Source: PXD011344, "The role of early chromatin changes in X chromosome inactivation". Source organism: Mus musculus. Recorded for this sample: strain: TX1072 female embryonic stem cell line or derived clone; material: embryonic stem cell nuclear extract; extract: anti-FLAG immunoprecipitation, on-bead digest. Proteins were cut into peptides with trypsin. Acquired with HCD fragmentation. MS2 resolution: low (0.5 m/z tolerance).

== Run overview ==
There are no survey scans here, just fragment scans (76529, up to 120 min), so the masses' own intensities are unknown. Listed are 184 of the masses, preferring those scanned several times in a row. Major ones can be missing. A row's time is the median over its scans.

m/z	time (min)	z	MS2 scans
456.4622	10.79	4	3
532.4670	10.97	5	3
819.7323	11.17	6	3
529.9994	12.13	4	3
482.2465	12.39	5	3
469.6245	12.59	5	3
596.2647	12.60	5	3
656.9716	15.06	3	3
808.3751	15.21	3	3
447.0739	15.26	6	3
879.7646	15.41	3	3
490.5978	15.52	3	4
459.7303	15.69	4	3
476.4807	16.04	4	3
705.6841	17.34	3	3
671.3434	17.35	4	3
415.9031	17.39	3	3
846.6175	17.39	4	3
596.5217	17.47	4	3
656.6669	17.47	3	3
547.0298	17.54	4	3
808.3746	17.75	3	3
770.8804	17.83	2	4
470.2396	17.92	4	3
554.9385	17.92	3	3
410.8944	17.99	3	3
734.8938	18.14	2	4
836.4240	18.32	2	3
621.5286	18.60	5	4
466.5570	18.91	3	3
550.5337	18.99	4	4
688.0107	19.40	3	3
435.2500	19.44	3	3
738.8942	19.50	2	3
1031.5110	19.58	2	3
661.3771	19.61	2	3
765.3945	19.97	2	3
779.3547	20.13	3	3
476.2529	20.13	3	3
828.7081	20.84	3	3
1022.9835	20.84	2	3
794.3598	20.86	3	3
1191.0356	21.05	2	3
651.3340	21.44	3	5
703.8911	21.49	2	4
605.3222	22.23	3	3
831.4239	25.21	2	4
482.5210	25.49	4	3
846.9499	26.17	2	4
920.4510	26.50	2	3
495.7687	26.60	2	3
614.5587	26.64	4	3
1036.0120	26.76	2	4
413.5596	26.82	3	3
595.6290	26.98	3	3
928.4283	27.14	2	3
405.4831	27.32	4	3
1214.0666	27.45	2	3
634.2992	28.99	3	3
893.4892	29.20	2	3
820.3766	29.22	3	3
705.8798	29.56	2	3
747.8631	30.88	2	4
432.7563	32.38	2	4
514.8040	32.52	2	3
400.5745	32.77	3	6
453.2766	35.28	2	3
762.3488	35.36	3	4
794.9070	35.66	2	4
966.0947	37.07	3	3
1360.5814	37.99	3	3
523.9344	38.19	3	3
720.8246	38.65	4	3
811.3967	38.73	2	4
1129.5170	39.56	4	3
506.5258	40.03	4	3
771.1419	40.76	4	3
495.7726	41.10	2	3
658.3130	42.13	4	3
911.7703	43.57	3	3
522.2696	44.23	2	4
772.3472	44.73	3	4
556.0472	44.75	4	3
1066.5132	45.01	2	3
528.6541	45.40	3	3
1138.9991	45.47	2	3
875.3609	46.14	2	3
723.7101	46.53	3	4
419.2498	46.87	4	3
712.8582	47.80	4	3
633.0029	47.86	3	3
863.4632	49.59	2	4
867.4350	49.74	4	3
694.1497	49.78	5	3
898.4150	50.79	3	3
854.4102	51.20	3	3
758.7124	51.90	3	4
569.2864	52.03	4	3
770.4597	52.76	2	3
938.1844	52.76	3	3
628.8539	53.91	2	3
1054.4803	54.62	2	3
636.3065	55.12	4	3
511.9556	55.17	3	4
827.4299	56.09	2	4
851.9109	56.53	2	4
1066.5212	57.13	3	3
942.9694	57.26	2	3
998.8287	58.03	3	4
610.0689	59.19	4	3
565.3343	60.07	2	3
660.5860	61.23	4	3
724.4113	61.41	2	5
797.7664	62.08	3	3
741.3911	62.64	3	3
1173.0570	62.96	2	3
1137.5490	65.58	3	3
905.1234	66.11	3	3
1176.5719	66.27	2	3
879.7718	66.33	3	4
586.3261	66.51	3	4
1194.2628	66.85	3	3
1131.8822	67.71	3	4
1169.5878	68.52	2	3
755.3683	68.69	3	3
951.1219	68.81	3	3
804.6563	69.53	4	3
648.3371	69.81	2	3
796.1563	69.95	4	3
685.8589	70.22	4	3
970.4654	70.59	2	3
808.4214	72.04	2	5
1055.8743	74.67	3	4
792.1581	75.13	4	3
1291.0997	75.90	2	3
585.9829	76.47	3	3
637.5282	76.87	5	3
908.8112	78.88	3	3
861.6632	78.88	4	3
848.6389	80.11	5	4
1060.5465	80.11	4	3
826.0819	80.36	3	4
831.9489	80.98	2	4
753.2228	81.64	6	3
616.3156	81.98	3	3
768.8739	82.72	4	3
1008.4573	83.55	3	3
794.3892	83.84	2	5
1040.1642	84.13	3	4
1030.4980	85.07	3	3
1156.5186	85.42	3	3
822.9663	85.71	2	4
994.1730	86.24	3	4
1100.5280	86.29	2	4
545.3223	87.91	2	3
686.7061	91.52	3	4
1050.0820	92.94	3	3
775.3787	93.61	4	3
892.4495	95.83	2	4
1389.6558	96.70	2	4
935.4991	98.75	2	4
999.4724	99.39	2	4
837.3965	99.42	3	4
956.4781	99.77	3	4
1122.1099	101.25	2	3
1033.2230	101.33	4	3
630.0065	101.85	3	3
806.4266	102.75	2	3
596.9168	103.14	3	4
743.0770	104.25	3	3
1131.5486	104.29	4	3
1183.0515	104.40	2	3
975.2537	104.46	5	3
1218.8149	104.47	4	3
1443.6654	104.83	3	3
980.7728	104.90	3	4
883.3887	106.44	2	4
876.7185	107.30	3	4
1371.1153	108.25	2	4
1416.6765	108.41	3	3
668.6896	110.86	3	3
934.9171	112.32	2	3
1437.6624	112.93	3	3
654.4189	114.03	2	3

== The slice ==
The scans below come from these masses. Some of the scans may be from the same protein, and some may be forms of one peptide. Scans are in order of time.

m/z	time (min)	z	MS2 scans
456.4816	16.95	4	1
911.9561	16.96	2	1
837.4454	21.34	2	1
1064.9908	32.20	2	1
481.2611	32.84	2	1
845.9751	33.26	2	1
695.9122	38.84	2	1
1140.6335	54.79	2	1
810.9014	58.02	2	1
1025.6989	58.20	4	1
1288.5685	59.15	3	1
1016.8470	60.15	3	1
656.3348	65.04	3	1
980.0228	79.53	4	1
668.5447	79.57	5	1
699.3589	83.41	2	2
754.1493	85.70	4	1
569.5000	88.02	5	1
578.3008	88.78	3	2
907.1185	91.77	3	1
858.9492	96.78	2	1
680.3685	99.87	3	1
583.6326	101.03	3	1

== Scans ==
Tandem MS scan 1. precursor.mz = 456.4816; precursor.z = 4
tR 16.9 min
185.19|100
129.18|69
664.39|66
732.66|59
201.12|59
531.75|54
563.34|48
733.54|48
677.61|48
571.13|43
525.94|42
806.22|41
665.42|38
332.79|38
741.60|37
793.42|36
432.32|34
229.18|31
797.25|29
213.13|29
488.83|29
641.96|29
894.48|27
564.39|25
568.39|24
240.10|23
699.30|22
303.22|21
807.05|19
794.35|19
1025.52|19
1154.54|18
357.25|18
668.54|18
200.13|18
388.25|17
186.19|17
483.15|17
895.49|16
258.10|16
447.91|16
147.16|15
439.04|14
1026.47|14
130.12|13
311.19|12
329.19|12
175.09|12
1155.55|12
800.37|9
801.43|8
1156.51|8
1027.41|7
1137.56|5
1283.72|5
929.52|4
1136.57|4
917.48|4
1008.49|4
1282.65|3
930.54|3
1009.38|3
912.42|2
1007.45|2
Fragment matches: 147.16 (y1+), 303.22 (y2+), 432.32 (y3+), 563.34 (y4+), 664.39 (y5+), 332.79 (y5++), 793.42 (y6+), 894.48 (y7+), 447.91 (y7++), 1025.52 (y8+), 1154.54 (y9+), 1282.65 (y10+), 641.96 (y10++), 677.61 (y11++), 741.60 (y12++), 806.22 (y13++), 213.13 (b2+), 929.52 (b8+), 129.18 (y1-H2O+), 1007.45 (y8-H2O+), 1008.49 (y8-NH3+), 1136.57 (y9-H2O+), 1137.56 (y9-NH3+), 668.54 (y11-H2O++), 912.42 (b8-NH3+), 185.19 (a2+), 665.42 (y5+ M+1), 794.35 (y6+ M+1), 895.49 (y7+ M+1), 1009.38 (y8-NH3+ M+1), 1026.47 (y8+ M+1), 1155.55 (y9+ M+1)
First choice: IVEQAKEMTETMERK
P(correct): 99%

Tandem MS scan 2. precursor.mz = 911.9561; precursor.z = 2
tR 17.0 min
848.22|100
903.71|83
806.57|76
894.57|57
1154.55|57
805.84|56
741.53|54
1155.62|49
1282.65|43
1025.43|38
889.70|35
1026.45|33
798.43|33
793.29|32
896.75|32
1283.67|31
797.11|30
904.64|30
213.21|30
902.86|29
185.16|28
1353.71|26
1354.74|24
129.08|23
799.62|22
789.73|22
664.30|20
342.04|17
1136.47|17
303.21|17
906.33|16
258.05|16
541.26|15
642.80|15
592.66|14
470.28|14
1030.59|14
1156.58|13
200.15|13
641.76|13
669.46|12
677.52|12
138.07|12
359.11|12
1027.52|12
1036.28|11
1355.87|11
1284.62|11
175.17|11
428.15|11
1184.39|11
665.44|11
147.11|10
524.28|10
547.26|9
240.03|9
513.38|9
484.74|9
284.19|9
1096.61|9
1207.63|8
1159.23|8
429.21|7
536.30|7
Same neutral mass as scan 1, at another charge and at about the same time. Recurring here: scan 1's y7+, y8+, y9+, y10+, y10++, y11++, y12++ and y13++.
Fragment matches: 147.11 (y1+), 303.21 (y2+), 664.30 (y5+), 793.29 (y6+), 894.57 (y7+), 1025.43 (y8+), 1154.55 (y9+), 1282.65 (y10+), 641.76 (y10++), 1353.71 (y11+), 677.52 (y11++), 741.53 (y12++), 805.84 (y13++), 213.21 (b2+), 470.28 (b4+), 541.26 (b5+), 669.46 (b6+), 798.43 (b7+), 1030.59 (b9+), 129.08 (y1-H2O+), 524.28 (b5-NH3+), 185.16 (a2+), 513.38 (a5+ or y8++), 902.86 (parent-H2O++), 665.44 (y5+ M+1), 1155.62 (y9+ M+1), 1283.67 (y10+ M+1), 1354.74 (y11+ M+1)
First choice: IVEQAKEMTETMERK
P(correct): 99%

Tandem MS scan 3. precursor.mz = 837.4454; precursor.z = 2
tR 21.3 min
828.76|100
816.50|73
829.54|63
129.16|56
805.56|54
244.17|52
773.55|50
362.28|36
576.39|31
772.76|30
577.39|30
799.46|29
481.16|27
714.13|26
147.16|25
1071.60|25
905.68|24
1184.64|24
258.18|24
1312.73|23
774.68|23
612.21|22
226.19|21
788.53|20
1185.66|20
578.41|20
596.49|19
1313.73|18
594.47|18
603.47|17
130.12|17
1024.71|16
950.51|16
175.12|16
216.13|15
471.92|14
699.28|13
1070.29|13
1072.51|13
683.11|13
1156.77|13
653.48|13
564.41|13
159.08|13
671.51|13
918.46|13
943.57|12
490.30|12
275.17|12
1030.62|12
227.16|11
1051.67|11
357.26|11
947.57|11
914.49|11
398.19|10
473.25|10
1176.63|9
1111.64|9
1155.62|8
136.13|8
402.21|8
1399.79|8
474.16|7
Fragment matches: 147.16 (y1+), 275.17 (y2+), 362.28 (y3+), 490.30 (y4+), 603.47 (y5+), 947.57 (y8+), 772.76 (y13++), 943.57 (b8+), 1071.60 (b9+), 1184.64 (b10+), 1312.73 (b11+), 1399.79 (b12+), 129.16 (y1-H2O+), 258.18 (y2-NH3+), 1155.62 (y10-H2O+), 473.25 (a4+ or y4-NH3+), 828.76 (parent-H2O++), 1072.51 (b9+ M+1), 1185.66 (b10+ M+1), 1313.73 (b11+ M+1)
First choice: ETNRLLESQLQSQK
P(correct): 99%

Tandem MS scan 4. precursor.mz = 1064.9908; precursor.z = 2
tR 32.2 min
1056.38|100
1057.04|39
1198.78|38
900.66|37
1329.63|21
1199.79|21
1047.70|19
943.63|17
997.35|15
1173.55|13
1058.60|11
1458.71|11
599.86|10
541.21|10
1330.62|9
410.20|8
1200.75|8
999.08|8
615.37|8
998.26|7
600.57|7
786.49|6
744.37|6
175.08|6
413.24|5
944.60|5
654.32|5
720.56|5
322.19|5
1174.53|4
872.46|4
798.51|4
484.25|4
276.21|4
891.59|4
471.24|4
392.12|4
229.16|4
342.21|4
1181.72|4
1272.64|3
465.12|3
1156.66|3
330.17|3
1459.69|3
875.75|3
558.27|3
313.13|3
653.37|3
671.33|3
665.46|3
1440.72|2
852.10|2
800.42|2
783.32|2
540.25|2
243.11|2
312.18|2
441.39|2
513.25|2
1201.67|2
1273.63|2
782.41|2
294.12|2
Fragment matches: 175.08 (y1+), 276.21 (y2+), 413.24 (y3+), 484.25 (y4+), 615.37 (y5+), 744.37 (y6+), 872.46 (y7+), 943.63 (y8+), 1058.60 (y9+), 1173.55 (y10+), 1272.64 (y11+), 1329.63 (y12+), 665.46 (y12++), 1458.71 (y13+), 786.49 (y14++), 852.10 (y15++), 900.66 (y16++), 243.11 (b3+), 330.17 (b4+), 558.27 (b6+), 671.33 (b7+), 800.42 (b8+), 1440.72 (y13-H2O+), 312.18 (b4-H2O+), 313.13 (b4-NH3+), 410.20 (b5-NH3+), 540.25 (b6-H2O+), 541.21 (b6-NH3+), 653.37 (b7-H2O+), 654.32 (b7-NH3+), 782.41 (b8-H2O+), 783.32 (b8-NH3+), 1056.38 (parent-H2O++), 944.60 (y8+ M+1), 1174.53 (y10+ M+1), 1273.63 (y11+ M+1), 1330.62 (y12+ M+1), 1459.69 (y13+ M+1)
First choice: QGGSPMIEGVDDAKEMAHTR
P(correct): 99%

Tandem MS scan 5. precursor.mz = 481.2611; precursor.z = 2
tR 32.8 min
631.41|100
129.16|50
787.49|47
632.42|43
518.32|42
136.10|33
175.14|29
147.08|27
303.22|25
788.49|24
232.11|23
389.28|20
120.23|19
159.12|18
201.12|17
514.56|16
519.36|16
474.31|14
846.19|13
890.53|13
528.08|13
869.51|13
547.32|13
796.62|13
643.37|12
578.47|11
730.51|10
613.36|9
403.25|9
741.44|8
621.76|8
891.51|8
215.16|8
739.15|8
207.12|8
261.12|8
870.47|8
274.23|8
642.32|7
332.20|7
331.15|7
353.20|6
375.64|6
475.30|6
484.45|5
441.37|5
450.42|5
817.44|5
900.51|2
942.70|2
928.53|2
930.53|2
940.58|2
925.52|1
Fragment matches: 389.28 (y3+), 518.32 (y4+), 631.41 (y5+), 730.51 (y6+), 787.49 (y7+), 890.53 (y8+), 232.11 (b3+), 331.15 (b4+), 613.36 (y5-H2O+), 215.16 (b3-NH3+), 147.08 (a2+), 303.22 (a4+), 175.14 (y1+ or b2+), 519.36 (y4+ M+1), 632.42 (y5+ M+1), 788.49 (y7+ M+1), 891.51 (y8+ M+1)
First choice: ACGVLETIR
P(correct): 99%

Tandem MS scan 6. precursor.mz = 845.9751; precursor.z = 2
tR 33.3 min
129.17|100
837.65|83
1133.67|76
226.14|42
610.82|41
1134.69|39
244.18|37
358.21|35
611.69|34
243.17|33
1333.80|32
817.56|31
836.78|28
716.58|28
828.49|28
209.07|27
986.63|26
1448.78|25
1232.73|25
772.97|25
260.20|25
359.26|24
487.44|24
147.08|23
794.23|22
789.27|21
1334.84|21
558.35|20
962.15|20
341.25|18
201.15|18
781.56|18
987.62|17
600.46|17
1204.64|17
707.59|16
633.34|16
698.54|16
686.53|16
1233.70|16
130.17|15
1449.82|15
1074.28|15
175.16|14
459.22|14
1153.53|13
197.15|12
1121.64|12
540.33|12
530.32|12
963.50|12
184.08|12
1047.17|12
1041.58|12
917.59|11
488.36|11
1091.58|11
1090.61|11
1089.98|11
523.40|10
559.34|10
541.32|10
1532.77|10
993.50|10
Fragment matches: 147.08 (y1+), 260.20 (y2+), 359.26 (y3+), 487.44 (y4+), 600.46 (y5+), 986.63 (y8+), 1133.67 (y9+), 1232.73 (y10+), 1333.80 (y11+), 1448.78 (y12+), 789.27 (y13++), 243.17 (b2+), 358.21 (b3+), 459.22 (b4+), 558.35 (b5+), 963.50 (b8+), 1091.58 (b9+), 1204.64 (b10+), 772.97 (b13++), 129.17 (y1-H2O+), 226.14 (b2-NH3+), 540.33 (b5-H2O+), 530.32 (a5+), 341.25 (y3-H2O+ or b3-NH3+), 987.62 (y8+ M+1), 1134.69 (y9+ M+1), 1233.70 (y10+ M+1), 1334.84 (y11+ M+1), 1449.82 (y12+ M+1)
First choice: NKDTVFEEQIKVLK
P(correct): 99%

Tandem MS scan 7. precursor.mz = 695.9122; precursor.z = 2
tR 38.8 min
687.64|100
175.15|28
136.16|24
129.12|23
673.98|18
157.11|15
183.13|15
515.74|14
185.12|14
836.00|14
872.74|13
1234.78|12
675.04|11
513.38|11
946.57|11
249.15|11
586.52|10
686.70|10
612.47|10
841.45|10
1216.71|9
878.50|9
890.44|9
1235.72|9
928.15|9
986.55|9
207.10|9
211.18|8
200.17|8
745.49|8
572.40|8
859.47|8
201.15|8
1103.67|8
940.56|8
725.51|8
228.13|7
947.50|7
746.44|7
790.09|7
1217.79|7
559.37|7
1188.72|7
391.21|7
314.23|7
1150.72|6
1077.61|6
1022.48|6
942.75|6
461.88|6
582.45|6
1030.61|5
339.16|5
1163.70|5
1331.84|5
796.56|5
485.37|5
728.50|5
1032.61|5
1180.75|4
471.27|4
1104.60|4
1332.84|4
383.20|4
Fragment matches: 175.15 (y1+), 878.50 (y7+), 1163.70 (y10+), 582.45 (y10++), 1234.78 (y11+), 228.13 (b2+), 513.38 (b5+), 612.47 (b6+), 725.51 (b7+), 940.56 (b9+), 1103.67 (b10+), 1216.71 (b11+), 157.11 (y1-H2O+), 211.18 (b2-NH3+), 383.20 (b4-NH3+), 129.12 (a1+), 200.17 (a2+), 485.37 (a5+), 1188.72 (a11+), 136.16 (Imm-Y), 1104.60 (b10+ M+1), 1235.72 (y11+ M+1)
First choice: RAATIVIQSYLR
P(correct): 99%

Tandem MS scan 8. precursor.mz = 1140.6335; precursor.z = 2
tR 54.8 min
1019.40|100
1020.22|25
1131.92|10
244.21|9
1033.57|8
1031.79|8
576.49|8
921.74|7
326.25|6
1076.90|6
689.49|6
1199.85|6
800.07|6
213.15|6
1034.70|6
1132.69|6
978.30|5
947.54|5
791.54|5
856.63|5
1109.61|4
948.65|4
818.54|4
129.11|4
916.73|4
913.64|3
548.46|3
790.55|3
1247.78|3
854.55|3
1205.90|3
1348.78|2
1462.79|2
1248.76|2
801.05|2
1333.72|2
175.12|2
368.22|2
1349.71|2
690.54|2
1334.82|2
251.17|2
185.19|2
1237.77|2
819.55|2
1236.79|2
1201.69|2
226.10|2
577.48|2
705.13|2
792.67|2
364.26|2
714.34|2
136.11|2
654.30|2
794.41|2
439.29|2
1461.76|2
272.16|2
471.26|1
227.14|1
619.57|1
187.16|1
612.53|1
Fragment matches: 244.21 (y2+), 791.54 (y6+), 1033.57 (y8+), 1333.72 (y11+), 1462.79 (y12+), 213.15 (b2+), 326.25 (b3+), 576.49 (b5+), 689.49 (b6+), 818.54 (b7+), 947.54 (b8+), 1132.69 (b10+), 1247.78 (b11+), 1019.40 (b17++), 129.11 (y1-H2O+), 185.19 (a2+), 548.46 (a5+), 790.55 (a7+), 1131.92 (parent-H2O++), 136.11 (Imm-Y), 577.48 (b5+ M+1), 690.54 (b6+ M+1), 792.67 (y6+ M+1), 819.55 (b7+ M+1), 1248.76 (b11+ M+1), 1334.82 (y11+ M+1)
First choice: VLLLHLEEGKDLEYRLDPK
P(correct): 99%

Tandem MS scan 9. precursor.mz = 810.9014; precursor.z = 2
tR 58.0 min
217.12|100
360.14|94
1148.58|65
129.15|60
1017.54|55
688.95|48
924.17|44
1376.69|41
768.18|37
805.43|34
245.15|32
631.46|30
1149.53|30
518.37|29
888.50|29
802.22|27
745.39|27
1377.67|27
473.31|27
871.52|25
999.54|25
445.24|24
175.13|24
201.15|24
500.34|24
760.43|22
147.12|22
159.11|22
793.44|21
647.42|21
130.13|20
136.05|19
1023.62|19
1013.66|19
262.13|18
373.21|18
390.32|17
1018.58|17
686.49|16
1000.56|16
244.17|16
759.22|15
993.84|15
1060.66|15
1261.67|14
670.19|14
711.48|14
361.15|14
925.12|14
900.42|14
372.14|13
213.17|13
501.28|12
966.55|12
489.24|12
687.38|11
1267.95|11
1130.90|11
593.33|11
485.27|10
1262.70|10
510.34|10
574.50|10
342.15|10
Fragment matches: 147.12 (y1+), 262.13 (y2+), 390.32 (y3+), 518.37 (y4+), 647.42 (y5+), 760.43 (y6+), 888.50 (y7+), 1017.54 (y8+), 1148.58 (y9+), 1261.67 (y10+), 631.46 (y10++), 1376.69 (y11+), 688.95 (y11++), 745.39 (y12++), 245.15 (b2+), 360.14 (b3+), 473.31 (b4+), 129.15 (y1-H2O+), 244.17 (y2-H2O+), 373.21 (y3-NH3+), 871.52 (y7-NH3+), 999.54 (y8-H2O+), 342.15 (b3-H2O+), 217.12 (a2+), 445.24 (a4+), 500.34 (y4-H2O+ or y8-H2O++), 361.15 (b3+ M+1), 1000.56 (y8-H2O+ M+1), 1018.58 (y8+ M+1), 1149.53 (y9+ M+1), 1262.70 (y10+ M+1), 1377.67 (y11+ M+1)
First choice: MIDLMEQLEKQDK
P(correct): 99%

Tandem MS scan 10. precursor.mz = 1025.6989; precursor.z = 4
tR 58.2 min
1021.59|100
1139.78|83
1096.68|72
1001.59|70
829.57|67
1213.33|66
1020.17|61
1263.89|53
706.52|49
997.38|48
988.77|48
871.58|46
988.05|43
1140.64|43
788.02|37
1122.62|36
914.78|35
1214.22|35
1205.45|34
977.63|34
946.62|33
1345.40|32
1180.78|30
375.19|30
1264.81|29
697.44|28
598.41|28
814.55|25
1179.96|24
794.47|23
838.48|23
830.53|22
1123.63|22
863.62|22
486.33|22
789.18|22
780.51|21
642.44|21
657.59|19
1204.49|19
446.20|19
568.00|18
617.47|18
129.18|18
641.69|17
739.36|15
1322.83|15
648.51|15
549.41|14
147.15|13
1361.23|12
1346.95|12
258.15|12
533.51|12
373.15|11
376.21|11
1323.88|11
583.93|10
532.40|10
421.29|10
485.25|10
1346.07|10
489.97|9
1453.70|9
Fragment matches: 147.15 (y1+), 486.33 (y4+), 814.55 (y14++), 914.78 (y16++), 988.05 (y17++), 1139.78 (y20++), 1213.33 (y21++), 1263.89 (y22++), 1345.40 (y23++), 1180.78 (y30+++), 258.15 (b2+), 373.15 (b3+), 706.52 (b12++), 788.02 (b13++), 838.48 (b14++), 549.41 (b10-H3PO4++), 657.59 (b12-H3PO4++), 129.18 (a1+ or y1-H2O+), 598.41 (b10++ or y5-NH3+), 1205.45 (b32-H3PO4+++ or b31+++), 1021.59 (parent-H2O++++)
First choice: RTDSTHS[Phospho]SNESEYTFSSEFAETEDIAPRTEEPIEK
P(correct): 30%
Alternatives: RTDSTHSS[Phospho]NESEYTFSSEFAETEDIAPRTEEPIEK (25%); RT[Phospho]DSTHSSNESEYTFSSEFAETEDIAPRTEEPIEK (15%); RTDS[Phospho]THSSNESEYTFSSEFAETEDIAPRTEEPIEK (10%)
Localization is not certain.

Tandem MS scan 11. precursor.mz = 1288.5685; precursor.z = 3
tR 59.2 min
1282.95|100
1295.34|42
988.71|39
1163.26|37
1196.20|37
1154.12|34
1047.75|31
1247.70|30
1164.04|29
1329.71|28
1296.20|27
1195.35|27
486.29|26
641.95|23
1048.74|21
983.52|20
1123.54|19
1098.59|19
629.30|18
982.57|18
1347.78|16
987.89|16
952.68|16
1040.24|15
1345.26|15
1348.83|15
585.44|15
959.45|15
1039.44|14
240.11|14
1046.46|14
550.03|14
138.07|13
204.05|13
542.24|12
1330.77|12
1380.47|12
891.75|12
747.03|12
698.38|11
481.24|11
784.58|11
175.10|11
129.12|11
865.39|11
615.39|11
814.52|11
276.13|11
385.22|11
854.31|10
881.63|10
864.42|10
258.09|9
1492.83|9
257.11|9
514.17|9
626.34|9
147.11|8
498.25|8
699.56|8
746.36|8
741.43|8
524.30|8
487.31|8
Fragment matches: 147.11 (y1+), 276.13 (y2+), 486.29 (y4+), 615.39 (y5+), 1098.59 (y9+), 550.03 (y9++), 585.44 (y10++), 641.95 (y11++), 814.52 (y14++), 987.89 (y17++), 1345.26 (y23++), 1154.12 (y30+++), 542.24 (b5+), 629.30 (b6+), 959.45 (b9+), 1046.46 (b10+), 129.12 (y1-H2O+), 258.09 (y2-H2O+), 983.52 (y8-H2O+), 524.30 (b5-H2O+), 698.38 (b7-H2O+), 487.31 (y4+ M+1)
First choice: TDSTHSSNESEYTFSSEFAETEDIAPRTEEPIEK
P(correct): 90%

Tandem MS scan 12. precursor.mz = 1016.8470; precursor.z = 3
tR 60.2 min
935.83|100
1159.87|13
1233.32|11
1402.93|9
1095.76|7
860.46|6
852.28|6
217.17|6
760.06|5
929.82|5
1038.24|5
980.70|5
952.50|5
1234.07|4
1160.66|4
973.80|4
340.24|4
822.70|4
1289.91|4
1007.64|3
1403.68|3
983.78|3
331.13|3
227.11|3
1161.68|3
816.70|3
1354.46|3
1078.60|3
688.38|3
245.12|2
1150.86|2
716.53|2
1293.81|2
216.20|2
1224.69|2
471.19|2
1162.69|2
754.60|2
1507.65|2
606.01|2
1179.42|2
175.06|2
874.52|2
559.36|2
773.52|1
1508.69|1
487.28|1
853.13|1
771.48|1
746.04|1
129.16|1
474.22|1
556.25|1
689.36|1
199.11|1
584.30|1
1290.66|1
Fragment matches: 716.53 (y14++), 760.06 (y15++), 852.28 (y17++), 980.70 (y19++), 1095.76 (y21++), 1159.87 (y22++), 1233.32 (y23++), 822.70 (y23+++), 1289.91 (y24++), 1354.46 (y25++), 1402.93 (y26++), 935.83 (y26+++), 245.12 (b2+), 227.11 (b2-H2O+), 217.17 (a2+)
First choice: MLPELFQDDEKAISPTSATSSGRTPLTR
P(correct): 99%

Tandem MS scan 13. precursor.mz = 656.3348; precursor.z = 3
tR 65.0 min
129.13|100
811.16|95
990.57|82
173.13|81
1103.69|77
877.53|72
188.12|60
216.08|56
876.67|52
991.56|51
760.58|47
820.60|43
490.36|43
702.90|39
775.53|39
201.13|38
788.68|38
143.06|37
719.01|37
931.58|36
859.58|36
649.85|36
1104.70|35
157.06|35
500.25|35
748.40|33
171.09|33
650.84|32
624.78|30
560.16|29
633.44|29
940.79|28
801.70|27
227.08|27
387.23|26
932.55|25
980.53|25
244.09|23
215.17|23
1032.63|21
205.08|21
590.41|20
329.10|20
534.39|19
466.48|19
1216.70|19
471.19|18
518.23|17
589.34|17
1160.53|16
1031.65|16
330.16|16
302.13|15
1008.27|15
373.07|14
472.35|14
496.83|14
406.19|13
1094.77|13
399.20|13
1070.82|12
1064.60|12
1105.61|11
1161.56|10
Fragment matches: 406.19 (y3+), 534.39 (y4+), 633.44 (y5+), 748.40 (y6+), 877.53 (y7+), 990.57 (y8+), 1103.69 (y9+), 1216.70 (y10+), 702.90 (y12++), 760.58 (y13++), 811.16 (y14++), 876.67 (y15++), 216.08 (b2+), 129.13 (y1-H2O+), 329.10 (b3-H2O+), 188.12 (a2+), 991.56 (y8+ M+1), 1104.70 (y9+ M+1)
First choice: NTMTDSTILLEDVQKMK
P(correct): 99%

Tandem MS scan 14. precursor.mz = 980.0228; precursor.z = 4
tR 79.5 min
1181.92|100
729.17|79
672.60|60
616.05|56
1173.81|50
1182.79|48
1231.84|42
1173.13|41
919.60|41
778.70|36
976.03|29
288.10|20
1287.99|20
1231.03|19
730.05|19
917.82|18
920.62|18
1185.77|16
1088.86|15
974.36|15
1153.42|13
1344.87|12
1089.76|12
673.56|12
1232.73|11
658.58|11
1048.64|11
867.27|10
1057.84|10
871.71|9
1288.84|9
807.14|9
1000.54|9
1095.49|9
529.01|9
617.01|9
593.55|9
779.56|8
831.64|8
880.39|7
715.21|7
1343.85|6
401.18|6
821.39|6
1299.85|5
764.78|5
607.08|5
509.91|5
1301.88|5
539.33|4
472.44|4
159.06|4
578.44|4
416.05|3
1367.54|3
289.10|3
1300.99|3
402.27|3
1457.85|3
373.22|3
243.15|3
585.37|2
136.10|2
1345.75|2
Fragment matches: 539.33 (y4+), 919.60 (y8+), 1048.64 (y9+), 1185.77 (y10+), 593.55 (y10++), 831.64 (y14++), 867.27 (y15++), 917.82 (y16++), 974.36 (y17++), 1088.86 (y19++), 1153.42 (y20++), 1181.92 (y21++), 1231.03 (y22++), 821.39 (y22+++), 1287.99 (y23++), 159.06 (b2+), 401.18 (b4+), 509.91 (b9++), 616.05 (b11++), 1343.85 (b12+), 672.60 (b12++), 778.70 (b14++), 807.14 (b15++), 871.71 (b16++), 373.22 (a4+), 288.10 (b3+ or y2+), 729.17 (b13++ or b20+++), 1000.54 (b9-H2O+ or b27+++), 136.10 (Imm-Y), 920.62 (y8+ M+1)
First choice: TGELPHLRNPDILVGENDLTALSYLHEPAVLHNLR
P(correct): 98%

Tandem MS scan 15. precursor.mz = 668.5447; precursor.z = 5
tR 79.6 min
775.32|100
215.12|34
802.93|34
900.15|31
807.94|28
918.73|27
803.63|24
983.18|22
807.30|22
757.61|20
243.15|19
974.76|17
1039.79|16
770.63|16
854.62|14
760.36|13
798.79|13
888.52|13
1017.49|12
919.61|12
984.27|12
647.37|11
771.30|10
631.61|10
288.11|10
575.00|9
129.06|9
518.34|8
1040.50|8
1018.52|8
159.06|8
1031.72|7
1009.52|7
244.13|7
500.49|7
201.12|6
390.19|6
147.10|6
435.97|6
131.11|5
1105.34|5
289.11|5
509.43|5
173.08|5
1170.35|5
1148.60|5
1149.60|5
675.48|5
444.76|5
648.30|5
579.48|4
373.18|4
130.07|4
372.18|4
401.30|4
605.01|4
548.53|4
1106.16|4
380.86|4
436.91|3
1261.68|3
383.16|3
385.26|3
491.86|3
Fragment matches: 147.10 (y1+), 390.19 (y3+), 518.34 (y4+), 647.37 (y5+), 760.36 (y6+), 380.86 (y6++), 888.52 (y7+), 444.76 (y7++), 1017.49 (y8+), 509.43 (y8++), 1148.60 (y9+), 575.00 (y9++), 631.61 (y10++), 974.76 (y16++), 900.15 (y22+++), 243.15 (b2+), 401.30 (b4+), 1039.79 (b18++), 129.06 (y1-H2O+), 372.18 (y3-H2O+), 383.16 (b4-H2O+), 215.12 (a2+), 648.30 (y5+ M+1), 1018.52 (y8+ M+1)
First choice: IEASLQHEITRLTNENLDLMEQLEKQDK
P(correct): 99%

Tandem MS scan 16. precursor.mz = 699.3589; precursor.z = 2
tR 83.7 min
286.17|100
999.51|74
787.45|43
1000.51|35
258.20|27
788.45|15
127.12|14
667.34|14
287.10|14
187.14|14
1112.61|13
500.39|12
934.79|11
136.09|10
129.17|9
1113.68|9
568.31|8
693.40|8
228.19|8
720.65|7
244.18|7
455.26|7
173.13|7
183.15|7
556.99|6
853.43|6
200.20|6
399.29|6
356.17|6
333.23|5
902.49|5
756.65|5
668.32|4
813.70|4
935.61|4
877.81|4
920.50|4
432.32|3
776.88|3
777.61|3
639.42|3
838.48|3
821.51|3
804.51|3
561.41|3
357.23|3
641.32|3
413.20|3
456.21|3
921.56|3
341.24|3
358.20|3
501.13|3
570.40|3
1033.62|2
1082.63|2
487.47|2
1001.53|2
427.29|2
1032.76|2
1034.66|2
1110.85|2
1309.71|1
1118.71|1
Fragment matches: 333.23 (y2+), 432.32 (y3+), 561.41 (y4+), 787.45 (y6+), 902.49 (y7+), 999.51 (y8+), 500.39 (y8++), 1112.61 (y9+), 556.99 (y9++), 286.17 (b2+), 399.29 (b3+), 129.17 (y1-H2O+), 258.20 (a2+), 788.45 (y6+ M+1), 1000.51 (y8+ M+1), 1113.68 (y9+ M+1)
First choice: VWIPDPEEVWK
P(correct): 99%

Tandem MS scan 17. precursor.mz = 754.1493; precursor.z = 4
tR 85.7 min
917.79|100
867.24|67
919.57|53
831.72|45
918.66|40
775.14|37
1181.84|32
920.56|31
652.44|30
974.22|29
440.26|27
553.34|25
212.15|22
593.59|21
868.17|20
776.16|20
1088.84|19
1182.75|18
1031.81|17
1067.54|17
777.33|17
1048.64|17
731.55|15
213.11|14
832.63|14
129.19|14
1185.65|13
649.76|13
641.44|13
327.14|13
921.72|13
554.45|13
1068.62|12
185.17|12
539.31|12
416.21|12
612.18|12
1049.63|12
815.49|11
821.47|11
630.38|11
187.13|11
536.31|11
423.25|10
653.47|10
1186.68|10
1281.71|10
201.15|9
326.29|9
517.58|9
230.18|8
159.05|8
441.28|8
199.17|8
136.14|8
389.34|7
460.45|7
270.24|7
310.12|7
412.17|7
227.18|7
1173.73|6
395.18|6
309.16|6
Compared with scan 14, this peptide measures about 903.49 Da lighter. The peaks in common include scan 14's y9+, y10+, y10++, y14++, y15++, y16++, y17++ and y19++. Shifted by that mass: scan 14's b12+ to 440.26 (b4+ here).
Fragment matches: 539.31 (y4+), 919.57 (y8+), 460.45 (y8++), 1048.64 (y9+), 1185.65 (y10+), 593.59 (y10++), 731.55 (y12++), 775.14 (y13++), 831.72 (y14++), 867.24 (y15++), 917.79 (y16++), 612.18 (y16+++), 974.22 (y17++), 1031.81 (y18++), 1088.84 (y19++), 212.15 (b2+), 327.14 (b3+), 440.26 (b4+), 553.34 (b5+), 1067.54 (b10+), 1281.71 (b12+), 309.16 (b3-H2O+), 310.12 (b3-NH3+), 423.25 (b4-NH3+), 536.31 (b5-NH3+), 649.76 (y17+++ or y11++), 652.44 (y5+ or b6+), 821.47 (b8-NH3+ or y22+++), 1181.84 (y21++ or b22++), 136.14 (Imm-Y), 441.28 (b4+ M+1), 920.56 (y8+ M+1), 1049.63 (y9+ M+1), 1068.62 (b10+ M+1), 1186.68 (y10+ M+1)
First choice: NPDILVGENDLTALSYLHEPAVLHNLR
P(correct): 99%

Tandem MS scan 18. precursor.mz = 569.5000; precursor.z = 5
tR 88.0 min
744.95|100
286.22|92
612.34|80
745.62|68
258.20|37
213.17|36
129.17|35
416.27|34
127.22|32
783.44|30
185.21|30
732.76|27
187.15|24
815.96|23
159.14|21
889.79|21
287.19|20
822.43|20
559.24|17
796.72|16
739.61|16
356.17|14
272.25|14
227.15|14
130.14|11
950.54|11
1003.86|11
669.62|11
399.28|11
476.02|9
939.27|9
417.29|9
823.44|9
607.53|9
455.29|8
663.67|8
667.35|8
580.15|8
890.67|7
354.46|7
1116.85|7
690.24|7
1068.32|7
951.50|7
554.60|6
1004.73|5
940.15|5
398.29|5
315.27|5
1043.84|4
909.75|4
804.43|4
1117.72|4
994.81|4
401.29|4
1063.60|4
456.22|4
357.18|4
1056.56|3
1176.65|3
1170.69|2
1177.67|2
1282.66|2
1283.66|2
Fragment matches: 416.27 (y4+), 354.46 (y6++), 822.43 (y7+), 950.54 (y8+), 476.02 (y8++), 1063.60 (y9+), 1176.65 (y10+), 732.76 (y13++), 796.72 (y14++), 889.79 (y15++), 939.27 (y16++), 1003.86 (y17++), 669.62 (y17+++), 1068.32 (y18++), 1116.85 (y19++), 744.95 (y19+++), 783.44 (y20+++), 286.22 (b2+), 399.28 (b3+), 129.17 (y1-H2O+), 398.29 (y4-H2O+), 804.43 (y7-H2O+), 258.20 (a2+), 159.14 (Imm-W), 417.29 (y4+ M+1), 823.44 (y7+ M+1), 951.50 (y8+ M+1), 1177.67 (y10+ M+1)
First choice: VWIPDPEEVWKSAELLKDYKPGDK with an M+1 precursor
P(correct): 99%

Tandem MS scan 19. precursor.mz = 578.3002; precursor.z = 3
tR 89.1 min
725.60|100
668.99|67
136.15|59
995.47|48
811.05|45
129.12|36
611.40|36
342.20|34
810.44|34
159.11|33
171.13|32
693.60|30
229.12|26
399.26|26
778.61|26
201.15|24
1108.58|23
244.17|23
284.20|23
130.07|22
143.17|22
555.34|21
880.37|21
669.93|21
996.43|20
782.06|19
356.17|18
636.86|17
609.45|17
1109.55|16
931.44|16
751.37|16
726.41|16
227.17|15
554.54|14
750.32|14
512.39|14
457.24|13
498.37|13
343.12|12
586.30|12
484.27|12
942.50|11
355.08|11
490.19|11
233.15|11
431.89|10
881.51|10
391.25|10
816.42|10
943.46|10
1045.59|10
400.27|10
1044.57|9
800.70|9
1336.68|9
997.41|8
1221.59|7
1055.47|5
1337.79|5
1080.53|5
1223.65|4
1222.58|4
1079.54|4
Fragment matches: 244.17 (y2+), 391.25 (y3+), 751.37 (y6+), 880.37 (y7+), 995.47 (y8+), 498.37 (y8++), 1108.58 (y9+), 1221.59 (y10+), 611.40 (y10++), 1336.68 (y11+), 668.99 (y11++), 725.60 (y12++), 782.06 (y13++), 810.44 (y14++), 171.13 (b2+), 284.20 (b3+), 512.39 (b5+), 129.12 (y1-H2O+), 227.17 (y2-NH3+), 431.89 (y7-H2O++), 143.17 (a2+), 484.27 (y12+++ or a5+), 881.51 (y7+ M+1), 996.43 (y8+ M+1), 1109.55 (y9+ M+1), 1222.58 (y10+ M+1), 1337.79 (y11+ M+1)
First choice: LGILDLLDEECKM[Oxidation]PK
P(correct): 99%

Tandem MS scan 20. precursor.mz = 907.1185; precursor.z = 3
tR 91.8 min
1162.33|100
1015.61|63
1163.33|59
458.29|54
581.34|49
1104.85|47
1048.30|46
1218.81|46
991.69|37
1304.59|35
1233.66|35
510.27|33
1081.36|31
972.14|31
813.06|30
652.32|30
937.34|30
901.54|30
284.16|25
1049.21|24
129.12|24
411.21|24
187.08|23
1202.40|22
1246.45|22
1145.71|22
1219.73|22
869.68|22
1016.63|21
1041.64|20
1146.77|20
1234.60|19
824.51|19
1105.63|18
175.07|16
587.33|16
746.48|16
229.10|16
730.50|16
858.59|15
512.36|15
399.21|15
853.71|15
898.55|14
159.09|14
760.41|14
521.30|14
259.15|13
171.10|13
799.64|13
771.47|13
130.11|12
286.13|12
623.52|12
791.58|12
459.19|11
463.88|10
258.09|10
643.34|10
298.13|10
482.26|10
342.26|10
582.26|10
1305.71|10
Against scan 19, this peptide measures about 986.45 Da heavier. Recurring here: scan 19's b2+, b3+ and b5+. Moved by the same mass, divided by the ion's charge: scan 19's y8++ to 991.69 (y17++ here), y10++ to 1104.85 (y19++ here), y11++ to 1162.33 (y20++ here), y12++ to 1218.81 (y21++ here).
Fragment matches: 1246.45 (y11+), 991.69 (y17++), 1048.30 (y18++), 1104.85 (y19++), 1162.33 (y20++), 1218.81 (y21++), 813.06 (y21+++), 171.10 (b2+), 284.16 (b3+), 512.36 (b5+), 858.59 (b23+++), 129.12 (y1-H2O+), 159.09 (Imm-W)
First choice: LGILDLLDEECKMPKGTDDTWAQK
P(correct): 90%

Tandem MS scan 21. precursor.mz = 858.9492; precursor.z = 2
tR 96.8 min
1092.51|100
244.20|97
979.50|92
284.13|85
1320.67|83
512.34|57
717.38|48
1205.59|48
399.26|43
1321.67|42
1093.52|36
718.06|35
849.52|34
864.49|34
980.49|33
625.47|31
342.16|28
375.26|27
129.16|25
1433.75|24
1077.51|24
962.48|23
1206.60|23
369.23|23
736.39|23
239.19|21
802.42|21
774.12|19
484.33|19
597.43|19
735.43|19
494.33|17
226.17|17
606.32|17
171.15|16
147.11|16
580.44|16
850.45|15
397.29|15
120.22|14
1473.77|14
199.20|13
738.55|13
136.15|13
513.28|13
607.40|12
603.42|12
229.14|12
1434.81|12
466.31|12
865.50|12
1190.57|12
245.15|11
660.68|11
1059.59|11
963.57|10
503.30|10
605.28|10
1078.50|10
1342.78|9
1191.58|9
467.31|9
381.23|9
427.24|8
Against scan 19, the neutral mass is about 15.99 Da lighter. Recurring here: scan 19's b2+, b3+, b5+ and y2+. Shifted by that mass: scan 19's y3+ to 375.26, y6+ to 735.43, y7+ to 864.49, y8+ to 979.50, y9+ to 1092.51.
Fragment matches: 147.11 (y1+), 244.20 (y2+), 375.26 (y3+), 503.30 (y4+), 606.32 (y5+), 735.43 (y6+), 864.49 (y7+), 979.50 (y8+), 1092.51 (y9+), 1205.59 (y10+), 603.42 (y10++), 1320.67 (y11+), 1433.75 (y12+), 774.12 (y13++), 802.42 (y14++), 171.15 (b2+), 284.13 (b3+), 397.29 (b4+), 512.34 (b5+), 625.47 (b6+), 738.55 (b7+), 1342.78 (b12+), 1473.77 (b13+), 129.16 (y1-H2O+), 226.17 (y2-H2O+), 962.48 (y8-NH3+), 494.33 (b5-H2O+), 369.23 (a4+), 484.33 (a5+), 597.43 (a6+), 717.38 (y12++ or y6-H2O+), 849.52 (parent-H2O++), 513.28 (b5+ M+1), 865.50 (y7+ M+1), 963.57 (y8-NH3+ M+1), 980.49 (y8+ M+1), 1093.52 (y9+ M+1), 1206.60 (y10+ M+1), 1321.67 (y11+ M+1), 1434.81 (y12+ M+1)
First choice: LGILDLLDEECKMPK
P(correct): 99%

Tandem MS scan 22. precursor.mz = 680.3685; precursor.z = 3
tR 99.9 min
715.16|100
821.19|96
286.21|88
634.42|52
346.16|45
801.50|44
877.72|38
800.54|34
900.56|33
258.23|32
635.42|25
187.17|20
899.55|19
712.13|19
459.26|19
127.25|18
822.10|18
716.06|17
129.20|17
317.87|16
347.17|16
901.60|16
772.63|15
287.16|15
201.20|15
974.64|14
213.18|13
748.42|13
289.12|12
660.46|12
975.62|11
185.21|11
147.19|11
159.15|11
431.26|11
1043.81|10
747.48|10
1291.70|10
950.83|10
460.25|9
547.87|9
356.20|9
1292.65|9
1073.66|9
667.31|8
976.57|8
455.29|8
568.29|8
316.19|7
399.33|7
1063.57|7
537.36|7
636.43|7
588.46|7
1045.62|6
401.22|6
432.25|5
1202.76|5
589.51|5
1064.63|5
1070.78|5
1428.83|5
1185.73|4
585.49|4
Against scan 16, this peptide measures about 641.38 Da heavier. Shared peaks include scan 16's b2+ and b3+. Moved by the same mass, divided by the ion's charge: that scan's y2+ to 974.64 (y8+ here), y3+ to 1073.66 (y9+ here), y4+ to 1202.76 (y10+ here), y6+ to 1428.83 (y12+ here), y8++ to 821.19 (y14++ here).
Fragment matches: 147.19 (y1+), 187.17 (y3++), 660.46 (y6+), 974.64 (y8+), 1073.66 (y9+), 537.36 (y9++), 1202.76 (y10+), 1428.83 (y12+), 715.16 (y12++), 772.63 (y13++), 821.19 (y14++), 547.87 (y14+++), 877.72 (y15++), 585.49 (y15+++), 286.21 (b2+), 399.33 (b3+), 129.20 (y1-H2O+), 356.20 (y3-NH3+), 1185.73 (y10-NH3+), 258.23 (a2+), 159.15 (Imm-W)
First choice: VWIPDPEEVWKSAELLK
P(correct): 99%

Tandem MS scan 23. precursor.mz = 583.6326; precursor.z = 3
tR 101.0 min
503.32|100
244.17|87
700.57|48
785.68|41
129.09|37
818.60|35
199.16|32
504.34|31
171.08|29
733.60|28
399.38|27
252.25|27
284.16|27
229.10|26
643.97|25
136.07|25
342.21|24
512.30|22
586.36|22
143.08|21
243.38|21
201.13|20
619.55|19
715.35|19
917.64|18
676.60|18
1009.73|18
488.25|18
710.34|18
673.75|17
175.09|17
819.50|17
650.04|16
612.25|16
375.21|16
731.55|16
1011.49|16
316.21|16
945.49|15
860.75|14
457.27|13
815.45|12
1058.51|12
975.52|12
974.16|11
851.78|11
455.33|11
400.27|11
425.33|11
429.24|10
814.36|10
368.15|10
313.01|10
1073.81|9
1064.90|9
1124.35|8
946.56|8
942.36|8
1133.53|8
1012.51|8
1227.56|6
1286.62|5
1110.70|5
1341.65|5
Against scan 21, this peptide measures about 31.99 Da heavier. The peaks in common include scan 21's b2+, b3+, b5+, y2+, y3+ and y4+. Moved by the same mass, divided by the ion's charge: that scan's y8+ to 1011.49, y9+ to 1124.35, y10++ to 619.55, y14++ to 818.60.
Fragment matches: 244.17 (y2+), 375.21 (y3+), 503.32 (y4+), 252.25 (y4++), 1011.49 (y8+), 1124.35 (y9+), 619.55 (y10++), 733.60 (y12++), 818.60 (y14++), 171.08 (b2+), 284.16 (b3+), 199.16 (b4++), 512.30 (b5+), 129.09 (y1-H2O+), 143.08 (a2+), 504.34 (y4+ M+1), 1012.51 (y8+ M+1)
First choice: LGILDLLDEEC[Dioxidation]KMPK
P(correct): 70%

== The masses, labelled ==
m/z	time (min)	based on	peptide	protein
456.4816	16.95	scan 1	IVEQAKEMTETMERK	Myo5a
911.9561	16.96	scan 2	IVEQAKEMTETMERK	Myo5a
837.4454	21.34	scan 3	ETNRLLESQLQSQK	Myo5a
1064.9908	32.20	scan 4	QGGSPMIEGVDDAKEMAHTR	Myo5a
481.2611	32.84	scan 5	ACGVLETIR	Myo5a (or a close relative)
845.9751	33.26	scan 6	NKDTVFEEQIKVLK	Myo5a
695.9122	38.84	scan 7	RAATIVIQSYLR	Myo5a
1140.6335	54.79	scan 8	VLLLHLEEGKDLEYRLDPK	Myo5a
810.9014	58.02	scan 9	MIDLMEQLEKQDK	Myo5a
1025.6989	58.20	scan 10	RTDSTHS[Phospho]SNESEYTFSSEFAETEDIAPRTEEPIEK (site uncertain)	Myo5a
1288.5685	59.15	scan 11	TDSTHSSNESEYTFSSEFAETEDIAPRTEEPIEK	Myo5a
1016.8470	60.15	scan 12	MLPELFQDDEKAISPTSATSSGRTPLTR	Myo5a
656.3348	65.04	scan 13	NTMTDSTILLEDVQKMK	Myo5a
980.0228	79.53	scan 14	TGELPHLRNPDILVGENDLTALSYLHEPAVLHNLR	Myo5a
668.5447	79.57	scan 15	IEASLQHEITRLTNENLDLMEQLEKQDK	a variant or close relative of Myo5a
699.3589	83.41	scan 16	VWIPDPEEVWK	Myo5a
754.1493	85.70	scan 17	NPDILVGENDLTALSYLHEPAVLHNLR	Myo5a
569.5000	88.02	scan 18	VWIPDPEEVWKSAELLKDYKPGDK with an M+1 precursor	Myo5a
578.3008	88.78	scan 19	LGILDLLDEECKM[Oxidation]PK	Myo5a
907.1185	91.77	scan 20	LGILDLLDEECKMPKGTDDTWAQK	Myo5a
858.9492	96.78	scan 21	LGILDLLDEECKMPK	Myo5a
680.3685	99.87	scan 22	VWIPDPEEVWKSAELLK	Myo5a
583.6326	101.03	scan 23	LGILDLLDEEC[Dioxidation]KMPK (uncertain)	Myo5a, if the peptide is right

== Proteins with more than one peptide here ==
- Scans 1, 2, 3, 4, 5, 6, 7, 8, 9, 10, 11, 12, 13, 14, 15, 16, 17, 18, 19, 20, 21 and 22: 20 peptides of Unconventional myosin-Va (Myo5a, Q99104) or of its close relatives. Scan 23 may belong here too.